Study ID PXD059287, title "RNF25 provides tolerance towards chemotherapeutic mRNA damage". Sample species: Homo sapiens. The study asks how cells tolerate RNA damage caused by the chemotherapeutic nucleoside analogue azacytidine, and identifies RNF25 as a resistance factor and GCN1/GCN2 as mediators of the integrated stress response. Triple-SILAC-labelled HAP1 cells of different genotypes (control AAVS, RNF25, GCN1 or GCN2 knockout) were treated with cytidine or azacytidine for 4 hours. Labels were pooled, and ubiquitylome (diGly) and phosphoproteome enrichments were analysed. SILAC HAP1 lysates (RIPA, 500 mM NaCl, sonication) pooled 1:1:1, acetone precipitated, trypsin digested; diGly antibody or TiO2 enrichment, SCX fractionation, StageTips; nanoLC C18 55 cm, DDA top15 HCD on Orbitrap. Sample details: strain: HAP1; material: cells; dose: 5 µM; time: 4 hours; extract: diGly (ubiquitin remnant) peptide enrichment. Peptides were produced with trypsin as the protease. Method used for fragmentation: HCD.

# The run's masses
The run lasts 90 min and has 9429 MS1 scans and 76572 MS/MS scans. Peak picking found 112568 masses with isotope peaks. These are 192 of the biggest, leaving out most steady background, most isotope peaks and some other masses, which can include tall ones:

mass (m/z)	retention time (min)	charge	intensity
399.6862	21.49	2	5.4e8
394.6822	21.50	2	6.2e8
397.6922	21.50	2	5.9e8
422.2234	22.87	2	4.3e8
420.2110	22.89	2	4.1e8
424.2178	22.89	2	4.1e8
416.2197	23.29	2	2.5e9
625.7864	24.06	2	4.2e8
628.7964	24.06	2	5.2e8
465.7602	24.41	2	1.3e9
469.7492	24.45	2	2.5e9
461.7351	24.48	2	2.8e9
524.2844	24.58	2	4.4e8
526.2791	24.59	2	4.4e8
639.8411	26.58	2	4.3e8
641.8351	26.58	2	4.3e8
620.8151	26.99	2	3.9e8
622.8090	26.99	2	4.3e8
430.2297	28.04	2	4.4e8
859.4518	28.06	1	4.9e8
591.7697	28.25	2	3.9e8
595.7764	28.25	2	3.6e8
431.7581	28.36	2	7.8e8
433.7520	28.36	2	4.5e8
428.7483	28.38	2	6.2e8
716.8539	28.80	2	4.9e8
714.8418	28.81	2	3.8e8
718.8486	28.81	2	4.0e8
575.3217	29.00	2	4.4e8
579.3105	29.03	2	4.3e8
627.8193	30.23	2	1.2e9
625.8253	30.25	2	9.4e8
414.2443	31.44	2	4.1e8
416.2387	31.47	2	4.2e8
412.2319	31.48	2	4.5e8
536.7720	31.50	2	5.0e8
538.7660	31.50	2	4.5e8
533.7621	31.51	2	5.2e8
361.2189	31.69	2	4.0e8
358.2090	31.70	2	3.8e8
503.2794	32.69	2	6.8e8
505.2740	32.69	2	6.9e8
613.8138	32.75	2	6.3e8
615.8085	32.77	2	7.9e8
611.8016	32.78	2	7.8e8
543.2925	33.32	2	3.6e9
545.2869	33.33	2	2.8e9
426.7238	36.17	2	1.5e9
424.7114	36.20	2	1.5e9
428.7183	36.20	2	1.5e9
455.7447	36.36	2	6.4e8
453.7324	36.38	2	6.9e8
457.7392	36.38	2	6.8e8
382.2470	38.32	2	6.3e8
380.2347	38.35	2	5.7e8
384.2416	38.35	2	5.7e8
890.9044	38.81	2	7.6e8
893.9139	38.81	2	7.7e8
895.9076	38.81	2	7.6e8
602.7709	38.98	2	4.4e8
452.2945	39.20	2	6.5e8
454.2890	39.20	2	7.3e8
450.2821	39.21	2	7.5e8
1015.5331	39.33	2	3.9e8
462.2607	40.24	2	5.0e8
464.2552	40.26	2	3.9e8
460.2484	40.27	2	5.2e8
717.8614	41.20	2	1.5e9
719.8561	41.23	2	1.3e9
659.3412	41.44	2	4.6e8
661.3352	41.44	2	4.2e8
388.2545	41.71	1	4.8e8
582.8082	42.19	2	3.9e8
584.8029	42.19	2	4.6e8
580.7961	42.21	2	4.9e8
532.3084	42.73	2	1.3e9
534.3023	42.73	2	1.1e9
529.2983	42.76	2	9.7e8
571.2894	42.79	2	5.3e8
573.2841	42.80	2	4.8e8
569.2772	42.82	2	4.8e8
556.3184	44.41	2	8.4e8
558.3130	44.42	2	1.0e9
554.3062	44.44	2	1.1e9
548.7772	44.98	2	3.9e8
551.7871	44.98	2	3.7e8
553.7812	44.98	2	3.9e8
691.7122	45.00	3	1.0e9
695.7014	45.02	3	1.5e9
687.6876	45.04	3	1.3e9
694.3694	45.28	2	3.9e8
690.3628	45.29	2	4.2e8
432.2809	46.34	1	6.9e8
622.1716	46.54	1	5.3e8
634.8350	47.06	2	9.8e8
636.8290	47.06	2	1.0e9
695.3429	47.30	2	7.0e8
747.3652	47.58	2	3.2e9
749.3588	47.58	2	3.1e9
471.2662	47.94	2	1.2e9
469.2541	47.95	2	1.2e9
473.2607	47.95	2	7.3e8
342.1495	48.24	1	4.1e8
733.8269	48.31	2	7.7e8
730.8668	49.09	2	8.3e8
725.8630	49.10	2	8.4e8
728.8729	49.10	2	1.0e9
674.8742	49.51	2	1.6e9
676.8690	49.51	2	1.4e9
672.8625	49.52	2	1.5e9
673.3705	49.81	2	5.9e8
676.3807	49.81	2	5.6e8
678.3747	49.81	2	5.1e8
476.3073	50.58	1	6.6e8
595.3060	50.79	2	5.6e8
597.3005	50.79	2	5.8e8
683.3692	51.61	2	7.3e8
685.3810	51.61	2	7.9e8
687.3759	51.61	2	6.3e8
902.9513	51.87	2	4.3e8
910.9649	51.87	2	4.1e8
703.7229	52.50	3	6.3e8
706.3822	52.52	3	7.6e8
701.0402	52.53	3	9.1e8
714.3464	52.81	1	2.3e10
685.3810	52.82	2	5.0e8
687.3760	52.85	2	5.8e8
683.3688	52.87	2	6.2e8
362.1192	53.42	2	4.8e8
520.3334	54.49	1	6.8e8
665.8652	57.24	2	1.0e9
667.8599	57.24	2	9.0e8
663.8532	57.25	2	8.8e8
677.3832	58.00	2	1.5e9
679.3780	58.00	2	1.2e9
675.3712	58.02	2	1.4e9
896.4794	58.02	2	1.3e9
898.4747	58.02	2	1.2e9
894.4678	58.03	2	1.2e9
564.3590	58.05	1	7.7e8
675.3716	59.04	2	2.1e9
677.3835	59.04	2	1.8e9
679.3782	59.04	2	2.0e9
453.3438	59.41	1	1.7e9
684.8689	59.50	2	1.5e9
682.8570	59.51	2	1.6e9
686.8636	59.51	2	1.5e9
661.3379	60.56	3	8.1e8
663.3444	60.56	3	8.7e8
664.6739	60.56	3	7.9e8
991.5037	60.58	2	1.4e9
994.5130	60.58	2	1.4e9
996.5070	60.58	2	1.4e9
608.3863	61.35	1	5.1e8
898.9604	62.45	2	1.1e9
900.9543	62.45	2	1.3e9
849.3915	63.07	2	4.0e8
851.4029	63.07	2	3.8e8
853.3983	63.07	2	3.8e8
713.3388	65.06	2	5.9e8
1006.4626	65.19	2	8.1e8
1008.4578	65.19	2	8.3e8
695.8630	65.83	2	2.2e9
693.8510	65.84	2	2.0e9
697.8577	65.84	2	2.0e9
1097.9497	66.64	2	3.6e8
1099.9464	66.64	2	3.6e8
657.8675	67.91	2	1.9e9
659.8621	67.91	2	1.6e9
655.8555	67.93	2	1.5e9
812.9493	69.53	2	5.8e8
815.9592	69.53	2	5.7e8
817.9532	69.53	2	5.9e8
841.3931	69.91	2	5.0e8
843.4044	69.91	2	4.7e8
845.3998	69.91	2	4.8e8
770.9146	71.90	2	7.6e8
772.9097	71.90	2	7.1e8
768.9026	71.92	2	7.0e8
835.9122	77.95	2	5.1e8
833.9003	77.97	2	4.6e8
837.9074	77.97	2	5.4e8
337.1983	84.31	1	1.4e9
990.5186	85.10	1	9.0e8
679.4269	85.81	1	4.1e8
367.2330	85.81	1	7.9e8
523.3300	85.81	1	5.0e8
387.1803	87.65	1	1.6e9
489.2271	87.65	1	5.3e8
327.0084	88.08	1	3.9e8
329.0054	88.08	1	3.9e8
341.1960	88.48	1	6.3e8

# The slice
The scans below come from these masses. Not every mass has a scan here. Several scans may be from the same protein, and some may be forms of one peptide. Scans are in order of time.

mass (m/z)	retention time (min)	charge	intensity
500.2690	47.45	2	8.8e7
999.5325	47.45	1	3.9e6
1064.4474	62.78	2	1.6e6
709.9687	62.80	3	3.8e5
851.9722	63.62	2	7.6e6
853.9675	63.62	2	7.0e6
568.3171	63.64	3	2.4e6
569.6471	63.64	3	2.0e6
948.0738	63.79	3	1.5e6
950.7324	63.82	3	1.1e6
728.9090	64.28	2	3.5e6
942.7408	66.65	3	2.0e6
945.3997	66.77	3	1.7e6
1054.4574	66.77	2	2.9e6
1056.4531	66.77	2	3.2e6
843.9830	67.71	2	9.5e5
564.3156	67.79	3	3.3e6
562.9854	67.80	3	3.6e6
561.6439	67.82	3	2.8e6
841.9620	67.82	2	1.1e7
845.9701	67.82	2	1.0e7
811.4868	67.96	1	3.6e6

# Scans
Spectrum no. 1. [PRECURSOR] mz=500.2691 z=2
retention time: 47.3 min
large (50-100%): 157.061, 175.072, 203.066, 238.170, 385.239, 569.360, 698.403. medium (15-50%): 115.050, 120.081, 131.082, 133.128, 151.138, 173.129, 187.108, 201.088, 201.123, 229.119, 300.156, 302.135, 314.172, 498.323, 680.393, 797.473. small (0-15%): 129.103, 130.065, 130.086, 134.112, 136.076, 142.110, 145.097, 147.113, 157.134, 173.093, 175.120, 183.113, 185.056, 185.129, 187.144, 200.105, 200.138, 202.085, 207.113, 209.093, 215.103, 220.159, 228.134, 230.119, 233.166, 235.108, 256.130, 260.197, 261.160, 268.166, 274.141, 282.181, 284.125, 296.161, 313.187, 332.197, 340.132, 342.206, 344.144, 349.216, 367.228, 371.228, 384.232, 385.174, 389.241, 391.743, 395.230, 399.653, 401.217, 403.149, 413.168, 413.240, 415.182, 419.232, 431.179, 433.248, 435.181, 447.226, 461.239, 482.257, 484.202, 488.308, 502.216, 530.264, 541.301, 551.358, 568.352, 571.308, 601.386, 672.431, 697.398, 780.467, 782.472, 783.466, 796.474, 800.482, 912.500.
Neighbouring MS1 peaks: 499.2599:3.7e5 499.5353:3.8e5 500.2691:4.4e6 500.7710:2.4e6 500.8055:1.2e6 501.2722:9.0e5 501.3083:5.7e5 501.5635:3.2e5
Labelled peaks:
| m/z | ion |
|---|---|
| 151.138 | y1 +K[Label:2H(4)] |
| 238.170 | y2 +S |
| 385.239 | y3 +F |
| 498.323 | y4 +I |
| 569.360 | y5 +A |
| 698.403 | y6 +E |
| 797.473 | y7 +V |
| 912.500 | y8 +D |
| 203.066 | b2 +SD |
| 302.135 | b3 +V |
| 431.179 | b4 +E |
| 502.216 | b5 +A |
| 133.128 | y1-H2O |
| 134.112 | y1-NH3 |
| 220.159 | y2-H2O |
| 367.228 | y3-H2O |
| 680.393 | y6-H2O |
| 185.056 | b2-H2O |
| 284.125 | b3-H2O |
| 413.168 | b4-H2O |
| 484.202 | b5-H2O |
| 175.072 | a2 |
| 274.141 | a3 |
| 157.134 | internal AI-CO |
| 173.093 | internal EA-CO |
| 185.129 | internal AI |
| 187.108 | internal DV-CO |
| 201.088 | internal EA |
| 201.123 | internal VE-CO |
| 207.113 | internal FS-CO |
| 215.103 | internal DV |
| 229.119 | internal VE |
| 233.166 | internal IF-CO |
| 235.108 | internal FS |
| 261.160 | internal IF |
| 296.161 | internal EAI-H2O |
| 300.156 | internal VEA |
| 314.172 | internal EAI |
| 332.197 | internal AIF |
| 344.144 | internal DVE |
| 413.240 | internal VEAI |
| 415.182 | internal DVEA |
| 419.232 | internal AIFS |
| 461.239 | internal EAIF |
| 120.081 | imm F |
Top candidate: SDVEAIFSK[Label:2H(4)]
Estimated confidence: 0.99
Not ruled out: none close
Source protein: Isoform C1 of Heterogeneous nuclear ribonucleoproteins C1/C2 (HNRNPC, P07910-2) (or a close relative)

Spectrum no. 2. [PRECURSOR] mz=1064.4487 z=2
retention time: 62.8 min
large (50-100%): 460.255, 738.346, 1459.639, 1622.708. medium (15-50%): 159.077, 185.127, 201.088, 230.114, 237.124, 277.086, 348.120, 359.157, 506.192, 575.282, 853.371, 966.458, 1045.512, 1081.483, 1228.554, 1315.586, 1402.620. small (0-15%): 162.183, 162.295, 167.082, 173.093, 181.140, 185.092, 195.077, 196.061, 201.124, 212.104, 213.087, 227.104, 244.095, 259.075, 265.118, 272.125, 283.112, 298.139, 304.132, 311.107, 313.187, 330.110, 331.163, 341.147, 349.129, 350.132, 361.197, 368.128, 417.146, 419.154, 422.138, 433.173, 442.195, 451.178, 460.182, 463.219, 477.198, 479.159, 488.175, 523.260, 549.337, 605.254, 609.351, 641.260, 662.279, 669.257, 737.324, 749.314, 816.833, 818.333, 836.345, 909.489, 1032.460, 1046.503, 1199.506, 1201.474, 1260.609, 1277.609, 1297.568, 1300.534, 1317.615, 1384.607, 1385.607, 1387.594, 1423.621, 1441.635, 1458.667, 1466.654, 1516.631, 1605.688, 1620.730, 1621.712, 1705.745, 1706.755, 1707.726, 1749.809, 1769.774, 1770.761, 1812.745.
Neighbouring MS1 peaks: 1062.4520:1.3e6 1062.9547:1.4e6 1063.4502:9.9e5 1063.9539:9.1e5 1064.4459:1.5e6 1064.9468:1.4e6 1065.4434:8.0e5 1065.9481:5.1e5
Labelled peaks:
| m/z | ion |
|---|---|
| 185.127 | y1 +R[Label:13C(6)15N(4)] |
| 313.187 | y2 +Q |
| 460.255 | y3 +F |
| 575.282 | y4 +D |
| 738.346 | y5 +Y |
| 853.371 | y6 +D |
| 966.458 | y7 +L |
| 1081.483 | y8 +D |
| 1228.554 | y9 +F |
| 1315.586 | y10 +S |
| 1402.620 | y11 +S |
| 1459.639 | y12 +G |
| 1622.708 | y13 +Y |
| 159.077 | b2 +SA |
| 230.114 | b3 +A |
| 359.157 | b4 +E |
| 506.192 | b5 +M[Oxidation] |
| 669.257 | b6 +Y |
| 836.345 | y6-NH3 |
| 1297.568 | y10-H2O |
| 1384.607 | y11-H2O |
| 1441.635 | y12-H2O |
| 1605.688 | y13-NH3 |
| 1705.745 | y14-CH4SO |
| 212.104 | b3-H2O |
| 341.147 | b4-H2O |
| 442.195 | b5-CH4SO |
| 605.254 | b6-CH4SO |
| 662.279 | b7-CH4SO |
| 749.314 | b8-CH4SO |
| 331.163 | a4 |
| 641.260 | a6 |
| 173.093 | internal AE-CO |
| 201.088 | internal AE |
| 259.075 | internal EM[Oxidation]-H2O |
| 272.125 | internal AAE |
| 277.086 | internal EM[Oxidation] |
| 283.112 | internal M[Oxidation]Y-CO |
| 311.107 | internal M[Oxidation]Y |
| 330.110 | internal AEM[Oxidation]-H2O |
| 348.120 | internal AEM[Oxidation] |
| 368.128 | internal M[Oxidation]YG |
| 463.219 | internal SFDL |
| 1706.755 | y14-CH4SO M+1 |
Top candidate: SAAEM[Oxidation]YGSSFDLDYDFQR[Label:13C(6)15N(4)]
Estimated confidence: 0.99
Not ruled out: none close
Source protein: Isoform C1 of Heterogeneous nuclear ribonucleoproteins C1/C2 (HNRNPC, P07910-2)

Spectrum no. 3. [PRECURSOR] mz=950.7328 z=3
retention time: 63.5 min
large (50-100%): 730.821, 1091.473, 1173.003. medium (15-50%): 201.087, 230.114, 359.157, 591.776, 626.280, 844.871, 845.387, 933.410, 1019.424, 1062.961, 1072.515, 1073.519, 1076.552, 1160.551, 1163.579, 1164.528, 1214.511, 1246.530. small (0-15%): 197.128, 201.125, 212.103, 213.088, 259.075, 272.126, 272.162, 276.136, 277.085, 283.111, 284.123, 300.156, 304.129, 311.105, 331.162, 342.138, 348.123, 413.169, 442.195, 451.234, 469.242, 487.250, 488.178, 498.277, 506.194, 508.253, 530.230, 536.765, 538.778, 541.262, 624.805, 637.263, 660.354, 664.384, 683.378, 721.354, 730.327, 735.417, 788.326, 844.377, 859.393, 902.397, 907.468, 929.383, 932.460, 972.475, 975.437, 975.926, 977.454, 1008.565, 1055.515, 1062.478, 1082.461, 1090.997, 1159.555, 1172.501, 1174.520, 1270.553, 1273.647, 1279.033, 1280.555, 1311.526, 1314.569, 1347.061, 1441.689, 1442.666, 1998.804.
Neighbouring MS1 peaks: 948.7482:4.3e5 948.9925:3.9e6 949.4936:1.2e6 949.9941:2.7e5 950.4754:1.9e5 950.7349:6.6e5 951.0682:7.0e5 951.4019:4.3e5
Relative to scan 2, the neutral mass is about 722.29 Da heavier. Recurring here: scan 2's b3, b4 and b5.
Labelled peaks:
| m/z | ion |
|---|---|
| 300.156 | y2 +DR[Label:13C(6)15N(4)] |
| 626.280 | y4 +YY |
| 591.776 | y8^2 |
| 730.821 | y10^2 +YD |
| 788.326 | y11^2 +D |
| 844.871 | y12^2 +L |
| 902.397 | y13^2 +D |
| 975.926 | y14^2 +F |
| 1062.961 | y16^2 +SS |
| 1091.473 | y17^2 +G |
| 1173.003 | y18^2 +Y |
| 1246.530 | y19^2 +M[Oxidation] |
| 230.114 | b3 +SAA |
| 359.157 | b4 +E |
| 506.194 | b5 +M[Oxidation] |
| 1164.528 | y8-H2O |
| 1280.555 | y9-NH3 |
| 1082.461 | y17-H2O^2 |
| 1214.511 | y19-CH4SO^2 |
| 212.103 | b3-H2O |
| 442.195 | b5-CH4SO |
| 488.178 | b5-H2O |
| 331.162 | a4 |
| 201.087 | internal AE |
| 259.075 | internal EM[Oxidation]-H2O |
| 272.126 | internal AAE |
| 276.136 | internal FQ |
| 277.085 | internal EM[Oxidation] |
| 283.111 | internal M[Oxidation]Y-CO |
| 311.105 | internal M[Oxidation]Y |
| 348.123 | internal AEM[Oxidation] |
Top candidate: SAAEM[Oxidation]YGSSFDLDYDFQR[Label:13C(6)15N(4)]DYYDR[Label:13C(6)15N(4)]
Estimated confidence: 0.99
Not ruled out: none close
Source protein: Isoform C1 of Heterogeneous nuclear ribonucleoproteins C1/C2 (HNRNPC, P07910-2)

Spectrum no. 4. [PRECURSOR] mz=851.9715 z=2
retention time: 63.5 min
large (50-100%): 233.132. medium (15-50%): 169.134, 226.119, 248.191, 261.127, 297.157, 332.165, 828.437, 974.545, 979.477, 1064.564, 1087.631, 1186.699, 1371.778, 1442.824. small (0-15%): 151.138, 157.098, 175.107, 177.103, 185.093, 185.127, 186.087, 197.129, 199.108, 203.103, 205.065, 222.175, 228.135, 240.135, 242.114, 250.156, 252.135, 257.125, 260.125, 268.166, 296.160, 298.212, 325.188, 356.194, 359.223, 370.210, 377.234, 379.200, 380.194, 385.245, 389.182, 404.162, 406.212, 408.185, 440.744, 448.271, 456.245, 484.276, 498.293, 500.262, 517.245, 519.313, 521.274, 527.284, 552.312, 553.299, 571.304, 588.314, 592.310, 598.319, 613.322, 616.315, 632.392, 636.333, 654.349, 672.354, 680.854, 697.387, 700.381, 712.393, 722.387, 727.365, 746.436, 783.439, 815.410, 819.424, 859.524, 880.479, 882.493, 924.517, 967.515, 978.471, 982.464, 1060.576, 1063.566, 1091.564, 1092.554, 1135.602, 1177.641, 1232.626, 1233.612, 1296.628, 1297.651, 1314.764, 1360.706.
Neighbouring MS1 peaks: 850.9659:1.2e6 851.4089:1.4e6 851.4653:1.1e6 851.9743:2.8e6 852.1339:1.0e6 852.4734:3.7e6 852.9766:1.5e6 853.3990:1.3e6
Labelled peaks:
| m/z | ion |
|---|---|
| 151.138 | y1 +K[Label:2H(4)] |
| 248.191 | y2 +P |
| 377.234 | y3 +E |
| 448.271 | y4 +A |
| 519.313 | y5 +A |
| 632.392 | y6 +L |
| 746.436 | y7 +N |
| 859.524 | y8 +I |
| 974.545 | y9 +D |
| 1087.631 | y10 +L |
| 1186.699 | y11 +V |
| 1314.764 | y12 +Q |
| 1371.778 | y13 +G |
| 1442.824 | y14 +A |
| 261.127 | b2 +M[Oxidation]I |
| 332.165 | b3 +A |
| 389.182 | b4 +G |
| 517.245 | b5 +Q |
| 616.315 | b6 +V |
| 359.223 | y3-H2O |
| 197.129 | b2-CH4SO |
| 268.166 | b3-CH4SO |
| 325.188 | b4-CH4SO |
| 552.312 | b6-CH4SO |
| 233.132 | a2 |
| 185.127 | internal IA |
| 186.087 | internal GQ |
| 228.135 | internal QV |
| 257.125 | internal AGQ |
| 356.194 | internal AGQV |
| 370.210 | internal IAGQ |
| 456.245 | internal QVLD |
Top candidate: M[Oxidation]IAGQVLDINLAAEPK[Label:2H(4)]
Estimated confidence: 0.99
Not ruled out: none close
Source protein: Isoform C1 of Heterogeneous nuclear ribonucleoproteins C1/C2 (HNRNPC, P07910-2) (or a close relative)

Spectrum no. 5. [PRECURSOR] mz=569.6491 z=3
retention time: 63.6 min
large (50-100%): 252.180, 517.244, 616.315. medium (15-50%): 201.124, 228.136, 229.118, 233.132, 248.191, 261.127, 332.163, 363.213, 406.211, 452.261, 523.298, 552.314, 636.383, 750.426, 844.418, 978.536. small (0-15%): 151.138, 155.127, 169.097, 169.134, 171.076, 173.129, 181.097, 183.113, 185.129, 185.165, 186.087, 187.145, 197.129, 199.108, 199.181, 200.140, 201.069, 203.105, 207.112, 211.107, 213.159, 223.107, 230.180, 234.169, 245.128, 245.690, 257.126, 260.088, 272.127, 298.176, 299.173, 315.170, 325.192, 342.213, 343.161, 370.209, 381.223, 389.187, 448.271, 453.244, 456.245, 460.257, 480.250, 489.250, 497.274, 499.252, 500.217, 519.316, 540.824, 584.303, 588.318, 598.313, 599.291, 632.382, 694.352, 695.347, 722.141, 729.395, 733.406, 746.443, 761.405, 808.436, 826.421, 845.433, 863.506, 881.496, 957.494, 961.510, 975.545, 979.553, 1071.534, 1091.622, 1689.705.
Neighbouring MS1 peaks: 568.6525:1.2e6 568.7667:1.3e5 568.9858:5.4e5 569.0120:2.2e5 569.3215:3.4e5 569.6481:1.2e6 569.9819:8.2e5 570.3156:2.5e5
Relative to scan 4, the neutral mass is about 4.00 Da heavier. Recurring here: scan 4's b2, b3, b4, b5 and b6. Moved by the same mass: scan 4's y2 to 252.180, y3 to 381.223, y4 to 452.261, y5 to 523.298, y6 to 636.383.
Labelled peaks:
| m/z | ion |
|---|---|
| 155.127 | y1 +K[Label:13C(6)15N(2)] |
| 252.180 | y2 +P |
| 381.223 | y3 +E |
| 452.261 | y4 +A |
| 523.298 | y5 +A |
| 636.383 | y6 +L |
| 750.426 | y7 +N |
| 863.506 | y8 +I |
| 978.536 | y9 +D |
| 1091.622 | y10 +L |
| 261.127 | b2 +M[Oxidation]I |
| 332.163 | b3 +A |
| 389.187 | b4 +G |
| 517.244 | b5 +Q |
| 616.315 | b6 +V |
| 729.395 | b7 +L |
| 844.418 | b8 +D |
| 957.494 | b9 +I |
| 234.169 | y2-H2O |
| 363.213 | y3-H2O |
| 733.406 | y7-NH3 |
| 961.510 | y9-NH3 |
| 197.129 | b2-CH4SO |
| 453.244 | b5-CH4SO |
| 500.217 | b5-NH3 |
| 552.314 | b6-CH4SO |
| 598.313 | b6-H2O |
| 599.291 | b6-NH3 |
| 826.421 | b8-H2O |
| 233.132 | a2 |
| 489.250 | a5 |
| 588.318 | a6 |
| 185.129 | internal IA |
| 185.165 | internal VL-CO |
| 186.087 | internal GQ |
| 200.140 | internal QV-CO |
| 201.124 | internal LD-CO |
| 213.159 | internal VL |
| 228.136 | internal QV |
| 229.118 | internal LD |
| 257.126 | internal AGQ |
| 272.127 | internal AAE |
| 299.173 | internal NLA |
| 343.161 | internal DIN |
| 370.209 | internal IAGQ |
| 456.245 | internal QVLD |
Top candidate: M[Oxidation]IAGQVLDINLAAEPK[Label:13C(6)15N(2)]
Estimated confidence: 0.99
Not ruled out: none close
Source protein: Isoform C1 of Heterogeneous nuclear ribonucleoproteins C1/C2 (HNRNPC, P07910-2) (or a close relative)

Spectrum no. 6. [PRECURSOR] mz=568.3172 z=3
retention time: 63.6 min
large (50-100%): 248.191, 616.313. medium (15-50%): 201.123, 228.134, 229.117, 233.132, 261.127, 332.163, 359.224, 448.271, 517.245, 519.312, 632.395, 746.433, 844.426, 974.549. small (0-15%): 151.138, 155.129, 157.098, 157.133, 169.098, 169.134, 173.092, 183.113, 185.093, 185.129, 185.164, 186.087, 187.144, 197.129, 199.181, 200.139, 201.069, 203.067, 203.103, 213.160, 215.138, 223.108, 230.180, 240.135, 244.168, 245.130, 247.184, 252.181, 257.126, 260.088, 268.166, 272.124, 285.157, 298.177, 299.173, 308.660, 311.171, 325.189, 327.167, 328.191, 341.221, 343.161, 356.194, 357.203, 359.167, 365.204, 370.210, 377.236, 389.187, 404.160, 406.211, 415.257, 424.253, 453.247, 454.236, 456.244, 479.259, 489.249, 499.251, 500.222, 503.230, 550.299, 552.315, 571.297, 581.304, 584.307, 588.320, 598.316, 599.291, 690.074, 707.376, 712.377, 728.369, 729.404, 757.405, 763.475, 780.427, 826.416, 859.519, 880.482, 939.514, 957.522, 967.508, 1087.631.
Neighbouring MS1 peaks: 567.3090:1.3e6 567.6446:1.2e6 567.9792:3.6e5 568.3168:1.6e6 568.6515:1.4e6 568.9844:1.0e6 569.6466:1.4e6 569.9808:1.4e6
The same neutral mass as scan 4, at another charge and at about the same time. The peaks in common include that scan's y3, y4, y5, y6, y7, y8, y9 and y10.
Labelled peaks:
| m/z | ion |
|---|---|
| 151.138 | y1 +K[Label:2H(4)] |
| 248.191 | y2 +P |
| 377.236 | y3 +E |
| 448.271 | y4 +A |
| 519.312 | y5 +A |
| 632.395 | y6 +L |
| 746.433 | y7 +N |
| 859.519 | y8 +I |
| 974.549 | y9 +D |
| 1087.631 | y10 +L |
| 261.127 | b2 +M[Oxidation]I |
| 332.163 | b3 +A |
| 389.187 | b4 +G |
| 517.245 | b5 +Q |
| 616.313 | b6 +V |
| 729.404 | b7 +L |
| 844.426 | b8 +D |
| 230.180 | y2-H2O |
| 359.224 | y3-H2O |
| 365.204 | y7-NH3^2 |
| 479.259 | y9-NH3^2 |
| 197.129 | b2-CH4SO |
| 268.166 | b3-CH4SO |
| 325.189 | b4-CH4SO |
| 453.247 | b5-CH4SO |
| 500.222 | b5-NH3 |
| 552.315 | b6-CH4SO |
| 599.291 | b6-NH3 |
| 712.377 | b7-NH3 |
| 780.427 | b8-CH4SO |
| 826.416 | b8-H2O |
| 233.132 | a2 |
| 489.249 | a5 |
| 588.320 | a6 |
| 157.133 | internal IA-CO |
| 185.129 | internal IA |
| 185.164 | internal VL-CO |
| 186.087 | internal GQ |
| 200.139 | internal QV-CO |
| 201.123 | internal LD-CO |
| 213.160 | internal VL |
| 228.134 | internal QV |
| 229.117 | internal LD |
| 257.126 | internal AGQ |
| 272.124 | internal AAE |
| 285.157 | internal GQV |
| 299.173 | internal NLA |
| 341.221 | internal QVL |
| 343.161 | internal DIN |
| 356.194 | internal AGQV |
| 370.210 | internal IAGQ |
| 456.244 | internal QVLD |
Top candidate: M[Oxidation]IAGQVLDINLAAEPK[Label:2H(4)]
Estimated confidence: 0.99
Not ruled out: none close
Source protein: Isoform C1 of Heterogeneous nuclear ribonucleoproteins C1/C2 (HNRNPC, P07910-2) (or a close relative)

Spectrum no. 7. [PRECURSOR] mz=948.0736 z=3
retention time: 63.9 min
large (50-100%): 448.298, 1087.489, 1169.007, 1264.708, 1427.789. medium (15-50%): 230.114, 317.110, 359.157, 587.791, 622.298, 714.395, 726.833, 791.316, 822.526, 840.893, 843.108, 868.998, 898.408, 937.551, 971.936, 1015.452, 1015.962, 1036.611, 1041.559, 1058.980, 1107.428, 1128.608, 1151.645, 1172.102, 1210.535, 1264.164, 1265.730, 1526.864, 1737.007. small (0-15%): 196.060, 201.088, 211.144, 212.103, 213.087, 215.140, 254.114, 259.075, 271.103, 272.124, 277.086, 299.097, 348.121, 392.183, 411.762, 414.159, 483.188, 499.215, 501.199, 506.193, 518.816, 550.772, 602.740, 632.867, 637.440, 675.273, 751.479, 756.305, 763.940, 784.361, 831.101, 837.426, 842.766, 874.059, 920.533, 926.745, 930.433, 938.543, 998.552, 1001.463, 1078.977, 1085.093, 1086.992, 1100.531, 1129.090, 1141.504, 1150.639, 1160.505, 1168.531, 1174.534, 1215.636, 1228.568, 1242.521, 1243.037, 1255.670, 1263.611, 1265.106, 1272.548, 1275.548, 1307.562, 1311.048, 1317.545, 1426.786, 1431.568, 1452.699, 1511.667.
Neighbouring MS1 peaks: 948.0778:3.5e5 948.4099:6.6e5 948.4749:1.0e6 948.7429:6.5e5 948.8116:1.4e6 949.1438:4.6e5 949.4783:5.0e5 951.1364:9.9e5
Against scan 3, this peptide measures about 7.98 Da lighter. Recurring here: scan 3's b3, b4 and b5. Moved by the same mass, divided by the ion's charge: scan 3's y8^2 to 587.791, y10^2 to 726.833, y12^2 to 840.893, y13^2 to 898.408, y14^2 to 971.936.
Labelled peaks:
| m/z | ion |
|---|---|
| 622.298 | y4 |
| 587.791 | y8^2 |
| 726.833 | y10^2 +YD |
| 784.361 | y11^2 +D |
| 840.893 | y12^2 +L |
| 898.408 | y13^2 +D |
| 971.936 | y14^2 +F |
| 1015.452 | y15^2 +S |
| 1058.980 | y16^2 +S |
| 1087.489 | y17^2 +G |
| 1169.007 | y18^2 +Y |
| 1242.521 | y19^2 +M[Oxidation] |
| 230.114 | b3 +SAA |
| 359.157 | b4 +E |
| 506.193 | b5 +M[Oxidation] |
| 1272.548 | y9-NH3 |
| 1078.977 | y17-NH3^2 |
| 1160.505 | y18-NH3^2 |
| 1210.535 | y19-CH4SO^2 |
| 212.103 | b3-H2O |
| 926.745 | precursor-CH4SO^3 |
| 254.114 | internal AAE-H2O |
| 272.124 | internal AAE |
| 348.121 | internal AEM[Oxidation] |
| 392.183 | internal LDY |
| 1015.962 | y15^2 M+1 |
Top candidate: SAAEM[Oxidation]YGSSFDLDYDFQR[Label:13C(6)]DYYDR[Label:13C(6)]
Estimated confidence: 0.99
Not ruled out: none close
Source protein: Isoform C1 of Heterogeneous nuclear ribonucleoproteins C1/C2 (HNRNPC, P07910-2)

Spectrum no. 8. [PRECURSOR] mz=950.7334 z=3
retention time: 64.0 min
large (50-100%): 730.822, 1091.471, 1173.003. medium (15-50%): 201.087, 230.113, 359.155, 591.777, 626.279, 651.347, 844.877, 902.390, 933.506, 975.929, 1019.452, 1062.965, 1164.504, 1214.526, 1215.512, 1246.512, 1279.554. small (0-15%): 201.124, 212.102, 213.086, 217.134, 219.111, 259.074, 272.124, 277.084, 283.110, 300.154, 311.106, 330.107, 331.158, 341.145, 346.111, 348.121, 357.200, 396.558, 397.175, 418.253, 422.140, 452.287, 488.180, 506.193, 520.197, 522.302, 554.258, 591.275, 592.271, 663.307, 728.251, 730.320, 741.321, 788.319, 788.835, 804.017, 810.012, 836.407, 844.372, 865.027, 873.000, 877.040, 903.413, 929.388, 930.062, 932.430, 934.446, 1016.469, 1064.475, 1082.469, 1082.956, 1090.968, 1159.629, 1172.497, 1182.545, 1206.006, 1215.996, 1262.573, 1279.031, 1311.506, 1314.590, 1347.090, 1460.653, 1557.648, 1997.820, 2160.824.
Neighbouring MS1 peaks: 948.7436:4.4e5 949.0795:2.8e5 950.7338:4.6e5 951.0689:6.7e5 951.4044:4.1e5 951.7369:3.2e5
The same precursor as scan 3 and at about the same time. Shared peaks include scan 3's y10^2, y12^2, y13^2, y14^2, y16^2, y17^2, y18^2 and y19^2.
Labelled peaks:
| m/z | ion |
|---|---|
| 300.154 | y2 +DR[Label:13C(6)15N(4)] |
| 626.279 | y4 +YY |
| 741.321 | y5 +D |
| 1182.545 | y8 +FQR[Label:13C(6)15N(4)] |
| 591.777 | y8^2 |
| 1460.653 | y10 +YD |
| 730.822 | y10^2 |
| 844.877 | y12^2 +LD |
| 902.390 | y13^2 +D |
| 975.929 | y14^2 +F |
| 1019.452 | y15^2 +S |
| 1062.965 | y16^2 +S |
| 1091.471 | y17^2 +G |
| 1173.003 | y18^2 +Y |
| 1246.512 | y19^2 +M[Oxidation] |
| 230.113 | b3 +SAA |
| 359.155 | b4 +E |
| 506.193 | b5 +M[Oxidation] |
| 1279.554 | y9-H2O |
| 1557.648 | y11-H2O |
| 1082.469 | y17-H2O^2 |
| 1082.956 | y17-NH3^2 |
| 1164.504 | y18-NH3^2 |
| 1214.526 | y19-CH4SO^2 |
| 212.102 | b3-H2O |
| 341.145 | b4-H2O |
| 488.180 | b5-H2O |
| 201.087 | internal AE |
| 259.074 | internal EM[Oxidation]-H2O |
| 272.124 | internal AAE |
| 277.084 | internal EM[Oxidation] |
| 283.110 | internal M[Oxidation]Y-CO |
| 311.106 | internal M[Oxidation]Y |
| 348.121 | internal AEM[Oxidation] |
Top candidate: SAAEM[Oxidation]YGSSFDLDYDFQR[Label:13C(6)15N(4)]DYYDR[Label:13C(6)15N(4)]
Estimated confidence: 0.99
Not ruled out: none close
Source protein: Isoform C1 of Heterogeneous nuclear ribonucleoproteins C1/C2 (HNRNPC, P07910-2)

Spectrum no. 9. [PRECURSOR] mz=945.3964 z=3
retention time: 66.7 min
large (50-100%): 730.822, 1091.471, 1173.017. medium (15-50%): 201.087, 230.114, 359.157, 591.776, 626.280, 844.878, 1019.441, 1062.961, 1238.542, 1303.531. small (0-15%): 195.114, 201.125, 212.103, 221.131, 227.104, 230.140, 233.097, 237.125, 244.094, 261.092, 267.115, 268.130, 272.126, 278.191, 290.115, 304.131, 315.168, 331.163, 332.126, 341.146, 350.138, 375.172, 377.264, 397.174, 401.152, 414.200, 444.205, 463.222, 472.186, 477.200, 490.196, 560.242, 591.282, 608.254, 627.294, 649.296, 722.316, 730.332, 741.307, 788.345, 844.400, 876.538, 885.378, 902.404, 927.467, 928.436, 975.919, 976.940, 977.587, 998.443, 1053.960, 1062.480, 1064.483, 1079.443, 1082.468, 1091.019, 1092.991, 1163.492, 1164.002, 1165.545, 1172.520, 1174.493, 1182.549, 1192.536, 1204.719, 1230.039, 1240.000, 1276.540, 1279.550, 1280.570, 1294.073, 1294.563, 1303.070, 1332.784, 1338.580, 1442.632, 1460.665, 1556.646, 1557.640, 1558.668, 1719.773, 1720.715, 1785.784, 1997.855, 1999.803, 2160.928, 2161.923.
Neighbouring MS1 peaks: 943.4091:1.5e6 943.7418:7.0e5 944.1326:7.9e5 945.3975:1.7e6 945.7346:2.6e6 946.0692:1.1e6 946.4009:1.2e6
Compared with scan 3, the neutral mass is about 16.01 Da lighter. The peaks in common include scan 3's y8^2, y10^2, y12^2, y13^2, y14^2, y16^2, y17^2 and y18^2. Moved by the same mass, divided by the ion's charge: scan 3's b5 to 490.196, y19^2 to 1238.542.
Labelled peaks:
| m/z | ion |
|---|---|
| 463.222 | y3 +YDR[Label:13C(6)15N(4)] |
| 626.280 | y4 +Y |
| 741.307 | y5 +D |
| 1182.549 | y8 +FQR[Label:13C(6)15N(4)] |
| 591.776 | y8^2 |
| 649.296 | y9^2 +D |
| 730.822 | y10^2 +Y |
| 788.345 | y11^2 +D |
| 844.878 | y12^2 +L |
| 902.404 | y13^2 +D |
| 975.919 | y14^2 +F |
| 1019.441 | y15^2 +S |
| 1062.961 | y16^2 +S |
| 1091.471 | y17^2 +G |
| 1173.017 | y18^2 +Y |
| 1238.542 | y19^2 +M |
| 1338.580 | y21^2 +AE |
| 230.114 | b3 +SAA |
| 359.157 | b4 +E |
| 490.196 | b5 +M |
| 1279.550 | y9-H2O |
| 1280.570 | y9-NH3 |
| 1442.632 | y10-H2O |
| 722.316 | y10-NH3^2 |
| 1557.640 | y11-H2O |
| 1785.784 | y13-H2O |
| 1053.960 | y16-H2O^2 |
| 1082.468 | y17-H2O^2 |
| 1164.002 | y18-H2O^2 |
| 212.103 | b3-H2O |
| 341.146 | b4-H2O |
| 472.186 | b5-H2O |
| 331.163 | a4 |
| 201.087 | internal AE |
| 233.097 | internal EM-CO |
| 261.092 | internal EM |
| 272.126 | internal AAE |
| 332.126 | internal AEM |
| 350.138 | internal SFD |
Top candidate: SAAEMYGSSFDLDYDFQR[Label:13C(6)15N(4)]DYYDR[Label:13C(6)15N(4)]
Estimated confidence: 0.99
Not ruled out: none close
Source protein: Isoform C1 of Heterogeneous nuclear ribonucleoproteins C1/C2 (HNRNPC, P07910-2)

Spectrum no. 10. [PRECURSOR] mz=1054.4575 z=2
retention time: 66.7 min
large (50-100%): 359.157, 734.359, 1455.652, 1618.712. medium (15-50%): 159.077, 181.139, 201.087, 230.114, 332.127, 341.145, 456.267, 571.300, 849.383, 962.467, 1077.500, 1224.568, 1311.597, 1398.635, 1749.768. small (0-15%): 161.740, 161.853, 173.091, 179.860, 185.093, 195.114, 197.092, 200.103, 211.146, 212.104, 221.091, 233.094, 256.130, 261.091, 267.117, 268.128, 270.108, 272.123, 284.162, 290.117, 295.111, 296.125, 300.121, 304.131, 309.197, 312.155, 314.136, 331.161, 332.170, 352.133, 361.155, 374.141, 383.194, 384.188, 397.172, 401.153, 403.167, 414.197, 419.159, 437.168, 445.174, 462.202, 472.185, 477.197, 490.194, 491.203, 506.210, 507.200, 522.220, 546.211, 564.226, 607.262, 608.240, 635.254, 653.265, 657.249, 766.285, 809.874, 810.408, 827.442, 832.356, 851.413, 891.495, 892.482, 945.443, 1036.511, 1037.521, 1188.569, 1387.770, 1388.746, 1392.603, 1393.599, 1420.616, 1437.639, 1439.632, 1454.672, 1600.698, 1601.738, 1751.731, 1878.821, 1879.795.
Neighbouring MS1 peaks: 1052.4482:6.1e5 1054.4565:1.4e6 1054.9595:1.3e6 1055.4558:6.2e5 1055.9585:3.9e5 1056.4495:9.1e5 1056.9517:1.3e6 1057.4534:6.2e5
Compared with scan 2, the neutral mass is about 19.98 Da lighter. The peaks in common include that scan's b2, b3 and b4.
Labelled peaks:
| m/z | ion |
|---|---|
| 181.139 | y1 +R[Label:13C(6)] |
| 309.197 | y2 +Q |
| 456.267 | y3 +F |
| 571.300 | y4 +D |
| 734.359 | y5 +Y |
| 849.383 | y6 +D |
| 962.467 | y7 +L |
| 1077.500 | y8 +D |
| 1224.568 | y9 +F |
| 1311.597 | y10 +S |
| 1398.635 | y11 +S |
| 1455.652 | y12 +G |
| 1618.712 | y13 +Y |
| 809.874 | y13^2 |
| 1749.768 | y14 +M |
| 1878.821 | y15 +E |
| 159.077 | b2 +SA |
| 230.114 | b3 +A |
| 359.157 | b4 +E |
| 490.194 | b5 +M |
| 653.265 | b6 +Y |
| 832.356 | y6-NH3 |
| 945.443 | y7-NH3 |
| 1437.639 | y12-H2O |
| 1600.698 | y13-H2O |
| 212.104 | b3-H2O |
| 341.145 | b4-H2O |
| 472.185 | b5-H2O |
| 635.254 | b6-H2O |
| 331.161 | a4 |
| 462.202 | a5 |
| 173.091 | internal AE-CO |
| 201.087 | internal AE |
| 221.091 | internal YG |
| 233.094 | internal EM-CO |
| 261.091 | internal EM |
| 267.117 | internal MY-CO |
| 272.123 | internal AAE |
| 295.111 | internal MY |
| 332.127 | internal AEM |
| 352.133 | internal MYG |
| 403.167 | internal AAEM |
| 437.168 | internal SSFD |
Top candidate: SAAEMYGSSFDLDYDFQR[Label:13C(6)]
Estimated confidence: 0.99
Not ruled out: none close
Source protein: Isoform C1 of Heterogeneous nuclear ribonucleoproteins C1/C2 (HNRNPC, P07910-2)

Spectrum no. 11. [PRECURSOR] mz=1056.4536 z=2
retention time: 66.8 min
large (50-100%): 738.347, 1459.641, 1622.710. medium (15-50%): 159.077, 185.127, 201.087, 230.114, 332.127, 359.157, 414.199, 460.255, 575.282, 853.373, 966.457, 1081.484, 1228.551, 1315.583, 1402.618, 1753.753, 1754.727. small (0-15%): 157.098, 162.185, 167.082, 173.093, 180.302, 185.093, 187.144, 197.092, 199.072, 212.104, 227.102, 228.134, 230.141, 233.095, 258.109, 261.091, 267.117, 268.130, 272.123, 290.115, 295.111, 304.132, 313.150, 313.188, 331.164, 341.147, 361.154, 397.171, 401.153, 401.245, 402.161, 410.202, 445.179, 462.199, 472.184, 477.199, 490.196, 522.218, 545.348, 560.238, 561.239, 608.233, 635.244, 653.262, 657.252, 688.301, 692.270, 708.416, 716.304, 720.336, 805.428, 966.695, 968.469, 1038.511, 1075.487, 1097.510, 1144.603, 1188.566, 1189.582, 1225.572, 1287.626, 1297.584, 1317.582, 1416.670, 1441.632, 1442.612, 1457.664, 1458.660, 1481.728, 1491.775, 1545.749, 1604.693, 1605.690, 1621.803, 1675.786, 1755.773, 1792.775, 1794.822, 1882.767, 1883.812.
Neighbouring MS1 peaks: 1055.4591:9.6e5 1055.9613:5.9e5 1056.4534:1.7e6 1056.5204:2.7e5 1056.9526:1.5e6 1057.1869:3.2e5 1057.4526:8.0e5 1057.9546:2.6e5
Relative to scan 2, the neutral mass is about 15.99 Da lighter. The peaks in common include that scan's y6, y7, y8, y9, y10, y11, y12 and y13. Moved by the same mass: scan 2's b5 to 490.196, b6 to 653.262.
Labelled peaks:
| m/z | ion |
|---|---|
| 185.127 | y1 +R[Label:13C(6)15N(4)] |
| 313.188 | y2 +Q |
| 460.255 | y3 +F |
| 575.282 | y4 +D |
| 738.347 | y5 +Y |
| 853.373 | y6 +D |
| 966.457 | y7 +L |
| 1081.484 | y8 +D |
| 1228.551 | y9 +F |
| 1315.583 | y10 +S |
| 1402.618 | y11 +S |
| 1459.641 | y12 +G |
| 1622.710 | y13 +Y |
| 1753.753 | y14 +M |
| 159.077 | b2 +SA |
| 230.114 | b3 +A |
| 359.157 | b4 +E |
| 490.196 | b5 +M |
| 653.262 | b6 +Y |
| 720.336 | y5-H2O |
| 1297.584 | y10-H2O |
| 1441.632 | y12-H2O |
| 1442.612 | y12-NH3 |
| 1604.693 | y13-H2O |
| 1605.690 | y13-NH3 |
| 212.104 | b3-H2O |
| 341.147 | b4-H2O |
| 472.184 | b5-H2O |
| 692.270 | b7-H2O |
| 331.164 | a4 |
| 462.199 | a5 |
| 173.093 | internal AE-CO |
| 201.087 | internal AE |
| 233.095 | internal EM-CO |
| 261.091 | internal EM |
| 267.117 | internal MY-CO |
| 272.123 | internal AAE |
| 295.111 | internal MY |
| 332.127 | internal AEM |
Top candidate: SAAEMYGSSFDLDYDFQR[Label:13C(6)15N(4)]
Estimated confidence: 0.99
Not ruled out: none close
Source protein: Isoform C1 of Heterogeneous nuclear ribonucleoproteins C1/C2 (HNRNPC, P07910-2)

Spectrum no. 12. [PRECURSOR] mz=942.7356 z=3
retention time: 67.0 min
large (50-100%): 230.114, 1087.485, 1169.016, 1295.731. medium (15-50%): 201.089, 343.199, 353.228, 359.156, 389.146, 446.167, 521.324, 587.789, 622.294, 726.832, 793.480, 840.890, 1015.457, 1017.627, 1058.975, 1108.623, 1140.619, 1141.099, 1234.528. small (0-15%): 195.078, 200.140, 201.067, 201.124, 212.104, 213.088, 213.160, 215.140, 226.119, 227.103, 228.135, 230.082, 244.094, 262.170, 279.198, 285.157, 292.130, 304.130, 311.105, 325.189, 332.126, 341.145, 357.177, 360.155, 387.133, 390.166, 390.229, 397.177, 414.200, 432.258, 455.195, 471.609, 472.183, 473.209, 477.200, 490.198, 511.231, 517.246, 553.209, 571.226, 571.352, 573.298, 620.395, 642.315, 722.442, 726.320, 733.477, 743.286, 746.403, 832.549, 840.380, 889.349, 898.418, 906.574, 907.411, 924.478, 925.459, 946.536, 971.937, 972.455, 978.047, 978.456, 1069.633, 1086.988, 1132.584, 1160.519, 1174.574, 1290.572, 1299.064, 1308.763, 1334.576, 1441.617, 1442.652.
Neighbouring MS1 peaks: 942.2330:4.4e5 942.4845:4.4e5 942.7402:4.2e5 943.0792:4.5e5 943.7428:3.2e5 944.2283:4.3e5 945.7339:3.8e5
Compared with scan 7, this peptide measures about 16.01 Da lighter. The peaks in common include scan 7's y8^2, y10^2, y12^2, y14^2, y15^2, y16^2, y17^2 and y18^2. Moved by the same mass, divided by the ion's charge: that scan's y19^2 to 1234.528.
Labelled peaks:
| m/z | ion |
|---|---|
| 622.294 | y4 |
| 1174.574 | y8 |
| 587.789 | y8^2 |
| 726.832 | y10^2 +YD |
| 840.890 | y12^2 +LD |
| 971.937 | y14^2 +FD |
| 1015.457 | y15^2 +S |
| 1058.975 | y16^2 +S |
| 1087.485 | y17^2 +G |
| 1169.016 | y18^2 +Y |
| 1234.528 | y19^2 +M |
| 1299.064 | y20^2 +E |
| 1334.576 | y21^2 +A |
| 230.114 | b3 +SAA |
| 359.156 | b4 +E |
| 490.198 | b5 +M |
| 360.155 | y5-H2O^2 |
| 212.104 | b3-H2O |
| 341.145 | b4-H2O |
| 472.183 | b5-H2O |
| 332.126 | internal AEM |
Top candidate: SAAEMYGSSFDLDYDFQR[Label:13C(6)]DYYDR[Label:13C(6)]
Estimated confidence: 0.99
Not ruled out: none close
Source protein: Isoform C1 of Heterogeneous nuclear ribonucleoproteins C1/C2 (HNRNPC, P07910-2)

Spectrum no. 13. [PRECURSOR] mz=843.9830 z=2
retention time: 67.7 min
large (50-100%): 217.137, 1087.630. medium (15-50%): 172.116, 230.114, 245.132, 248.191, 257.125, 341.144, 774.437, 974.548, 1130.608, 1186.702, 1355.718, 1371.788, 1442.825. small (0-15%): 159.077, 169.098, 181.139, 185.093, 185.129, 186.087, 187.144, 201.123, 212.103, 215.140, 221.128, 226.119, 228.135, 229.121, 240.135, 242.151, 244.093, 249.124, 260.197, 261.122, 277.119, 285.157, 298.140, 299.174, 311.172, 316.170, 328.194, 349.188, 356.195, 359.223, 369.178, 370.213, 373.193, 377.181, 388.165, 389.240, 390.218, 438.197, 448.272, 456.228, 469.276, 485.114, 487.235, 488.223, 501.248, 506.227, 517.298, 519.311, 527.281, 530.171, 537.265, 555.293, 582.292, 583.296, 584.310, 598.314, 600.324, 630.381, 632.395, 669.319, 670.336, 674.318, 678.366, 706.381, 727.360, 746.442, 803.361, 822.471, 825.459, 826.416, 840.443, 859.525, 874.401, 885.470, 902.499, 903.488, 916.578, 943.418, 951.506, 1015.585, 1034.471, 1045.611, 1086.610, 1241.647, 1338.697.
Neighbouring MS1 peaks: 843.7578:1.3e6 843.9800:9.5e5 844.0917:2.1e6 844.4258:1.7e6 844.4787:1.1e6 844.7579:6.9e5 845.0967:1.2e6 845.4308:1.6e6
Relative to scan 4, this peptide measures about 15.98 Da lighter. Shared peaks include that scan's y6, y7, y8, y9, y10, y11, y13 and y14. Shifted by that mass: that scan's b6 to 600.324.
Labelled peaks:
| m/z | ion |
|---|---|
| 248.191 | y2 +PK[Label:2H(4)] |
| 448.272 | y4 +AE |
| 519.311 | y5 +A |
| 632.395 | y6 +L |
| 746.442 | y7 +N |
| 859.525 | y8 +I |
| 974.548 | y9 +D |
| 1087.630 | y10 +L |
| 1186.702 | y11 +V |
| 1371.788 | y13 +GQ |
| 1442.825 | y14 +A |
| 245.132 | b2 +MI |
| 316.170 | b3 +A |
| 373.193 | b4 +G |
| 501.248 | b5 +Q |
| 600.324 | b6 +V |
| 359.223 | y3-H2O |
| 583.296 | b6-NH3 |
| 217.137 | a2 |
| 242.151 | internal IAG |
| 257.125 | internal AGQ |
| 285.157 | internal GQV |
| 298.140 | internal AEP |
| 299.174 | internal NLA |
| 356.195 | internal AGQV |
| 369.178 | internal AAEP |
| 370.213 | internal IAGQ |
Top candidate: MIAGQVLDINLAAEPK[Label:2H(4)]
Estimated confidence: 0.90
Not ruled out: none close
Source protein: Isoform C1 of Heterogeneous nuclear ribonucleoproteins C1/C2 (HNRNPC, P07910-2) (or a close relative)

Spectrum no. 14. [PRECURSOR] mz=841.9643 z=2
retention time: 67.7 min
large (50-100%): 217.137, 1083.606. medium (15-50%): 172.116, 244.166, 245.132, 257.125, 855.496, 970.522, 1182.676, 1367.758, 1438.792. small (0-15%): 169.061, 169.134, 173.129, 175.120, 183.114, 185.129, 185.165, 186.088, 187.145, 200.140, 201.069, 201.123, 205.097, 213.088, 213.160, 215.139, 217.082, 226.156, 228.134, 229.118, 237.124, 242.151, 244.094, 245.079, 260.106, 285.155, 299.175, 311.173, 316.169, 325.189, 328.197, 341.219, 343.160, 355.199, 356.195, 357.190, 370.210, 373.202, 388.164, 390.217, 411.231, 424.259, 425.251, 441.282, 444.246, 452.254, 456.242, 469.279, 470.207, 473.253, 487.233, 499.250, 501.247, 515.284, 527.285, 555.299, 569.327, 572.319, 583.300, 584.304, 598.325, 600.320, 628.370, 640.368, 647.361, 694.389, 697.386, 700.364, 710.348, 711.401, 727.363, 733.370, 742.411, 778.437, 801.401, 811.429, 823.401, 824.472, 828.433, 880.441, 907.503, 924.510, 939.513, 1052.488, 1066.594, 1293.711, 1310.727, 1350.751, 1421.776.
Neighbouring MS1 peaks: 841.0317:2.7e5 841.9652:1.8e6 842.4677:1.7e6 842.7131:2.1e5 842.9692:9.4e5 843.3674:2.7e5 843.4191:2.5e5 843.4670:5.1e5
Relative to scan 13, this peptide measures about 4.04 Da lighter. Shared peaks include that scan's b2, b3, b5 and b6. Moved by the same mass: that scan's y5 to 515.284, y6 to 628.370, y7 to 742.411, y8 to 855.496, y9 to 970.522.
Labelled peaks:
| m/z | ion |
|---|---|
| 244.166 | y2 +PK |
| 444.246 | y4 +AE |
| 515.284 | y5 +A |
| 628.370 | y6 +L |
| 742.411 | y7 +N |
| 855.496 | y8 +I |
| 970.522 | y9 +D |
| 1083.606 | y10 +L |
| 1182.676 | y11 +V |
| 1367.758 | y13 +GQ |
| 1438.792 | y14 +A |
| 245.132 | b2 +MI |
| 316.169 | b3 +A |
| 501.247 | b5 +GQ |
| 600.320 | b6 +V |
| 828.433 | b8 +LD |
| 1310.727 | b13 |
| 226.156 | y2-H2O |
| 355.199 | y3-H2O |
| 647.361 | y12-NH3^2 |
| 1421.776 | y14-NH3 |
| 217.137 | a2 |
| 473.253 | a5 |
| 185.129 | internal IA |
| 185.165 | internal VL-CO |
| 186.088 | internal GQ |
| 200.140 | internal QV-CO |
| 201.123 | internal LD-CO |
| 213.160 | internal VL |
| 228.134 | internal QV |
| 229.118 | internal LD |
| 242.151 | internal IAG |
| 257.125 | internal AGQ |
| 285.155 | internal GQV |
| 341.219 | internal QVL |
| 343.160 | internal DIN |
| 356.195 | internal AGQV |
| 370.210 | internal IAGQ |
Top candidate: MIAGQVLDINLAAEPK
Estimated confidence: 0.99
Not ruled out: none close
Source protein: Isoform C1 of Heterogeneous nuclear ribonucleoproteins C1/C2 (HNRNPC, P07910-2) (or a close relative)

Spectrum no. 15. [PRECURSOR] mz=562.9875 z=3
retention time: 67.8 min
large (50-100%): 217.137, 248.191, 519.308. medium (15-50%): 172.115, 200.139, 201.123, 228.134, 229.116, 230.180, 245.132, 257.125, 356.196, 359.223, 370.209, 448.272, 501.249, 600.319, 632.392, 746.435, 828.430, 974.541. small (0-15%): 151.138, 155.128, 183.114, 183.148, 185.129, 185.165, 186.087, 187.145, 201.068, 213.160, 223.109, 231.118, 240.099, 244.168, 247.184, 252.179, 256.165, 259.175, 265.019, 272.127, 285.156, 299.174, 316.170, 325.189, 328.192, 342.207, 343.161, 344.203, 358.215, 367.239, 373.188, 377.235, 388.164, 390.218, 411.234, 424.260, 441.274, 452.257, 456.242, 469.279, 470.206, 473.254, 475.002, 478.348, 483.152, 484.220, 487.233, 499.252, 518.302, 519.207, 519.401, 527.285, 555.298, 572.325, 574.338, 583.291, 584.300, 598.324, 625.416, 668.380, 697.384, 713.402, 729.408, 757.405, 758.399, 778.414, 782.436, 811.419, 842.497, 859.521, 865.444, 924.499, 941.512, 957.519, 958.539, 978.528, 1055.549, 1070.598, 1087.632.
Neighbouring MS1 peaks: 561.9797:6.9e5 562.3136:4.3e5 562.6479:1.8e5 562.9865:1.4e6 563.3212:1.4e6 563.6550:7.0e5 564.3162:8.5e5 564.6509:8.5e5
The same neutral mass as scan 13, in a different charge state and at about the same time. Shared peaks include scan 13's y2, y4, y5, y6, y7, y8, y9 and y10.
Labelled peaks:
| m/z | ion |
|---|---|
| 151.138 | y1 +K[Label:2H(4)] |
| 248.191 | y2 +P |
| 377.235 | y3 +E |
| 448.272 | y4 +A |
| 519.308 | y5 +A |
| 632.392 | y6 +L |
| 746.435 | y7 +N |
| 859.521 | y8 +I |
| 974.541 | y9 +D |
| 1087.632 | y10 +L |
| 245.132 | b2 +MI |
| 316.170 | b3 +A |
| 373.188 | b4 +G |
| 501.249 | b5 +Q |
| 600.319 | b6 +V |
| 713.402 | b7 +L |
| 828.430 | b8 +D |
| 941.512 | b9 +I |
| 1055.549 | b10 +N |
| 230.180 | y2-H2O |
| 359.223 | y3-H2O |
| 729.408 | y7-NH3 |
| 842.497 | y8-NH3 |
| 957.519 | y9-NH3 |
| 1070.598 | y10-NH3 |
| 484.220 | b5-NH3 |
| 583.291 | b6-NH3 |
| 217.137 | a2 |
| 473.254 | a5 |
| 572.325 | a6 |
| 185.129 | internal IA |
| 185.165 | internal VL-CO |
| 186.087 | internal GQ |
| 200.139 | internal QV-CO |
| 213.160 | internal VL |
| 228.134 | internal QV |
| 256.165 | internal LAA |
| 257.125 | internal AGQ |
| 272.127 | internal AAE |
| 285.156 | internal GQV |
| 299.174 | internal NLA |
| 343.161 | internal DIN |
| 356.196 | internal AGQV |
| 370.209 | internal IAGQ |
| 441.274 | internal VLDI |
| 456.242 | internal QVLD |
Top candidate: MIAGQVLDINLAAEPK[Label:2H(4)]
Estimated confidence: 0.99
Not ruled out: none close
Source protein: Isoform C1 of Heterogeneous nuclear ribonucleoproteins C1/C2 (HNRNPC, P07910-2) (or a close relative)

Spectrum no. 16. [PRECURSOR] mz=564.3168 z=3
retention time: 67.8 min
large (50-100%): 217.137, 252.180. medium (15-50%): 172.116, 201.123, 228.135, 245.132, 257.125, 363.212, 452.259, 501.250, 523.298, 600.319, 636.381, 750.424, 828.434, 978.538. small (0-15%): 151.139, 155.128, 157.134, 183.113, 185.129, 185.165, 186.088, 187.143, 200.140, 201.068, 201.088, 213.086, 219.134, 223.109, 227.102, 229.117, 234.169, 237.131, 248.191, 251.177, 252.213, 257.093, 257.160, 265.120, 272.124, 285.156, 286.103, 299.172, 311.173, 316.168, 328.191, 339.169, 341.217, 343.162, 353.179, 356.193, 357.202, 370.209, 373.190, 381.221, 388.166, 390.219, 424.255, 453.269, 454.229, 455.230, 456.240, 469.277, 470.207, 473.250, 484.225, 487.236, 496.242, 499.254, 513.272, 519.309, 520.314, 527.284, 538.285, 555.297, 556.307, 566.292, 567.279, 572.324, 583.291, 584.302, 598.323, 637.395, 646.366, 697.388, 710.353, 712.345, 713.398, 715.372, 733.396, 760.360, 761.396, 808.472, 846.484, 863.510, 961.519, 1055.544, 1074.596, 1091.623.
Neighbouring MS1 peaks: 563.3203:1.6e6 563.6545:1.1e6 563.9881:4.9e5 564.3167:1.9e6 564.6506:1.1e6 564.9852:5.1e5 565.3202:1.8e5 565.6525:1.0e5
Relative to scan 14, the neutral mass is about 8.01 Da heavier. Shared peaks include that scan's b2, b3, b5, b6 and b8. Moved by the same mass: scan 14's y2 to 252.180, y4 to 452.259, y5 to 523.298, y6 to 636.381, y7 to 750.424.
Labelled peaks:
| m/z | ion |
|---|---|
| 155.128 | y1 +K[Label:13C(6)15N(2)] |
| 252.180 | y2 +P |
| 381.221 | y3 +E |
| 452.259 | y4 +A |
| 523.298 | y5 +A |
| 636.381 | y6 +L |
| 750.424 | y7 +N |
| 863.510 | y8 +I |
| 978.538 | y9 +D |
| 1091.623 | y10 +L |
| 245.132 | b2 +MI |
| 316.168 | b3 +A |
| 373.190 | b4 +G |
| 501.250 | b5 +Q |
| 600.319 | b6 +V |
| 713.398 | b7 +L |
| 828.434 | b8 +D |
| 1055.544 | b10 +IN |
| 234.169 | y2-H2O |
| 363.212 | y3-H2O |
| 733.396 | y7-NH3 |
| 846.484 | y8-NH3 |
| 961.519 | y9-NH3 |
| 1074.596 | y10-NH3 |
| 484.225 | b5-NH3 |
| 583.291 | b6-NH3 |
| 217.137 | a2 |
| 572.324 | a6 |
| 157.134 | internal IA-CO |
| 185.129 | internal IA |
| 186.088 | internal GQ |
| 200.140 | internal QV-CO |
| 201.088 | internal AE |
| 201.123 | internal LD-CO |
| 227.102 | internal EP |
| 228.135 | internal QV |
| 229.117 | internal LD |
| 257.125 | internal AGQ |
| 272.124 | internal AAE |
| 285.156 | internal GQV |
| 299.172 | internal NLA |
| 341.217 | internal QVL |
| 343.162 | internal DIN |
| 356.193 | internal AGQV |
| 370.209 | internal IAGQ |
Top candidate: MIAGQVLDINLAAEPK[Label:13C(6)15N(2)]
Estimated confidence: 0.99
Not ruled out: none close
Source protein: Isoform C1 of Heterogeneous nuclear ribonucleoproteins C1/C2 (HNRNPC, P07910-2) (or a close relative)

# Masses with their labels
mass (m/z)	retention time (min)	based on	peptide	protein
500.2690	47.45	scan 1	SDVEAIFSK[Label:2H(4)]	HNRNPC (or a close relative)
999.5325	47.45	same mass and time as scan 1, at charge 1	SDVEAIFSK[Label:2H(4)]	HNRNPC (or a close relative)
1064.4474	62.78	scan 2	SAAEM[Oxidation]YGSSFDLDYDFQR[Label:13C(6)15N(4)]	HNRNPC
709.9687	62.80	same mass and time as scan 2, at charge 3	SAAEM[Oxidation]YGSSFDLDYDFQR[Label:13C(6)15N(4)]	HNRNPC
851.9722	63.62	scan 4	M[Oxidation]IAGQVLDINLAAEPK[Label:2H(4)]	HNRNPC (or a close relative)
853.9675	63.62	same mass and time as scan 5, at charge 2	M[Oxidation]IAGQVLDINLAAEPK[Label:13C(6)15N(2)]	HNRNPC (or a close relative)
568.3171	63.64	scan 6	M[Oxidation]IAGQVLDINLAAEPK[Label:2H(4)]	HNRNPC (or a close relative)
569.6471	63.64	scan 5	M[Oxidation]IAGQVLDINLAAEPK[Label:13C(6)15N(2)]	HNRNPC (or a close relative)
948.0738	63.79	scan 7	SAAEM[Oxidation]YGSSFDLDYDFQR[Label:13C(6)]DYYDR[Label:13C(6)]	HNRNPC
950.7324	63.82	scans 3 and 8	SAAEM[Oxidation]YGSSFDLDYDFQR[Label:13C(6)15N(4)]DYYDR[Label:13C(6)15N(4)]	HNRNPC
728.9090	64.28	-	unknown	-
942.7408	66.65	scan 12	SAAEMYGSSFDLDYDFQR[Label:13C(6)]DYYDR[Label:13C(6)]	HNRNPC
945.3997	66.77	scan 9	SAAEMYGSSFDLDYDFQR[Label:13C(6)15N(4)]DYYDR[Label:13C(6)15N(4)]	HNRNPC
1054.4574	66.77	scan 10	SAAEMYGSSFDLDYDFQR[Label:13C(6)]	HNRNPC
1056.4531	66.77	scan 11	SAAEMYGSSFDLDYDFQR[Label:13C(6)15N(4)]	HNRNPC
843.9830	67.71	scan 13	MIAGQVLDINLAAEPK[Label:2H(4)]	HNRNPC (or a close relative)
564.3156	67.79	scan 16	MIAGQVLDINLAAEPK[Label:13C(6)15N(2)]	HNRNPC (or a close relative)
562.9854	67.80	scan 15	MIAGQVLDINLAAEPK[Label:2H(4)]	HNRNPC (or a close relative)
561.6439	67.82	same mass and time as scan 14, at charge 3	MIAGQVLDINLAAEPK	HNRNPC (or a close relative)
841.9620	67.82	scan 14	MIAGQVLDINLAAEPK	HNRNPC (or a close relative)
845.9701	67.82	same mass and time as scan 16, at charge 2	MIAGQVLDINLAAEPK[Label:13C(6)15N(2)]	HNRNPC (or a close relative)
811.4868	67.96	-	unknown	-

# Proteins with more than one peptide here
- Scans 1, 2, 3, 4, 5, 6, 7, 8, 9, 10, 11, 12, 13, 14, 15 and 16: 4 peptides of Isoform C1 of Heterogeneous nuclear ribonucleoproteins C1/C2 (HNRNPC, P07910-2). These scans cover residues 31-39, 74-89 and 100-122 of its 293 residues. 2 of the peptides could also come from a close relative.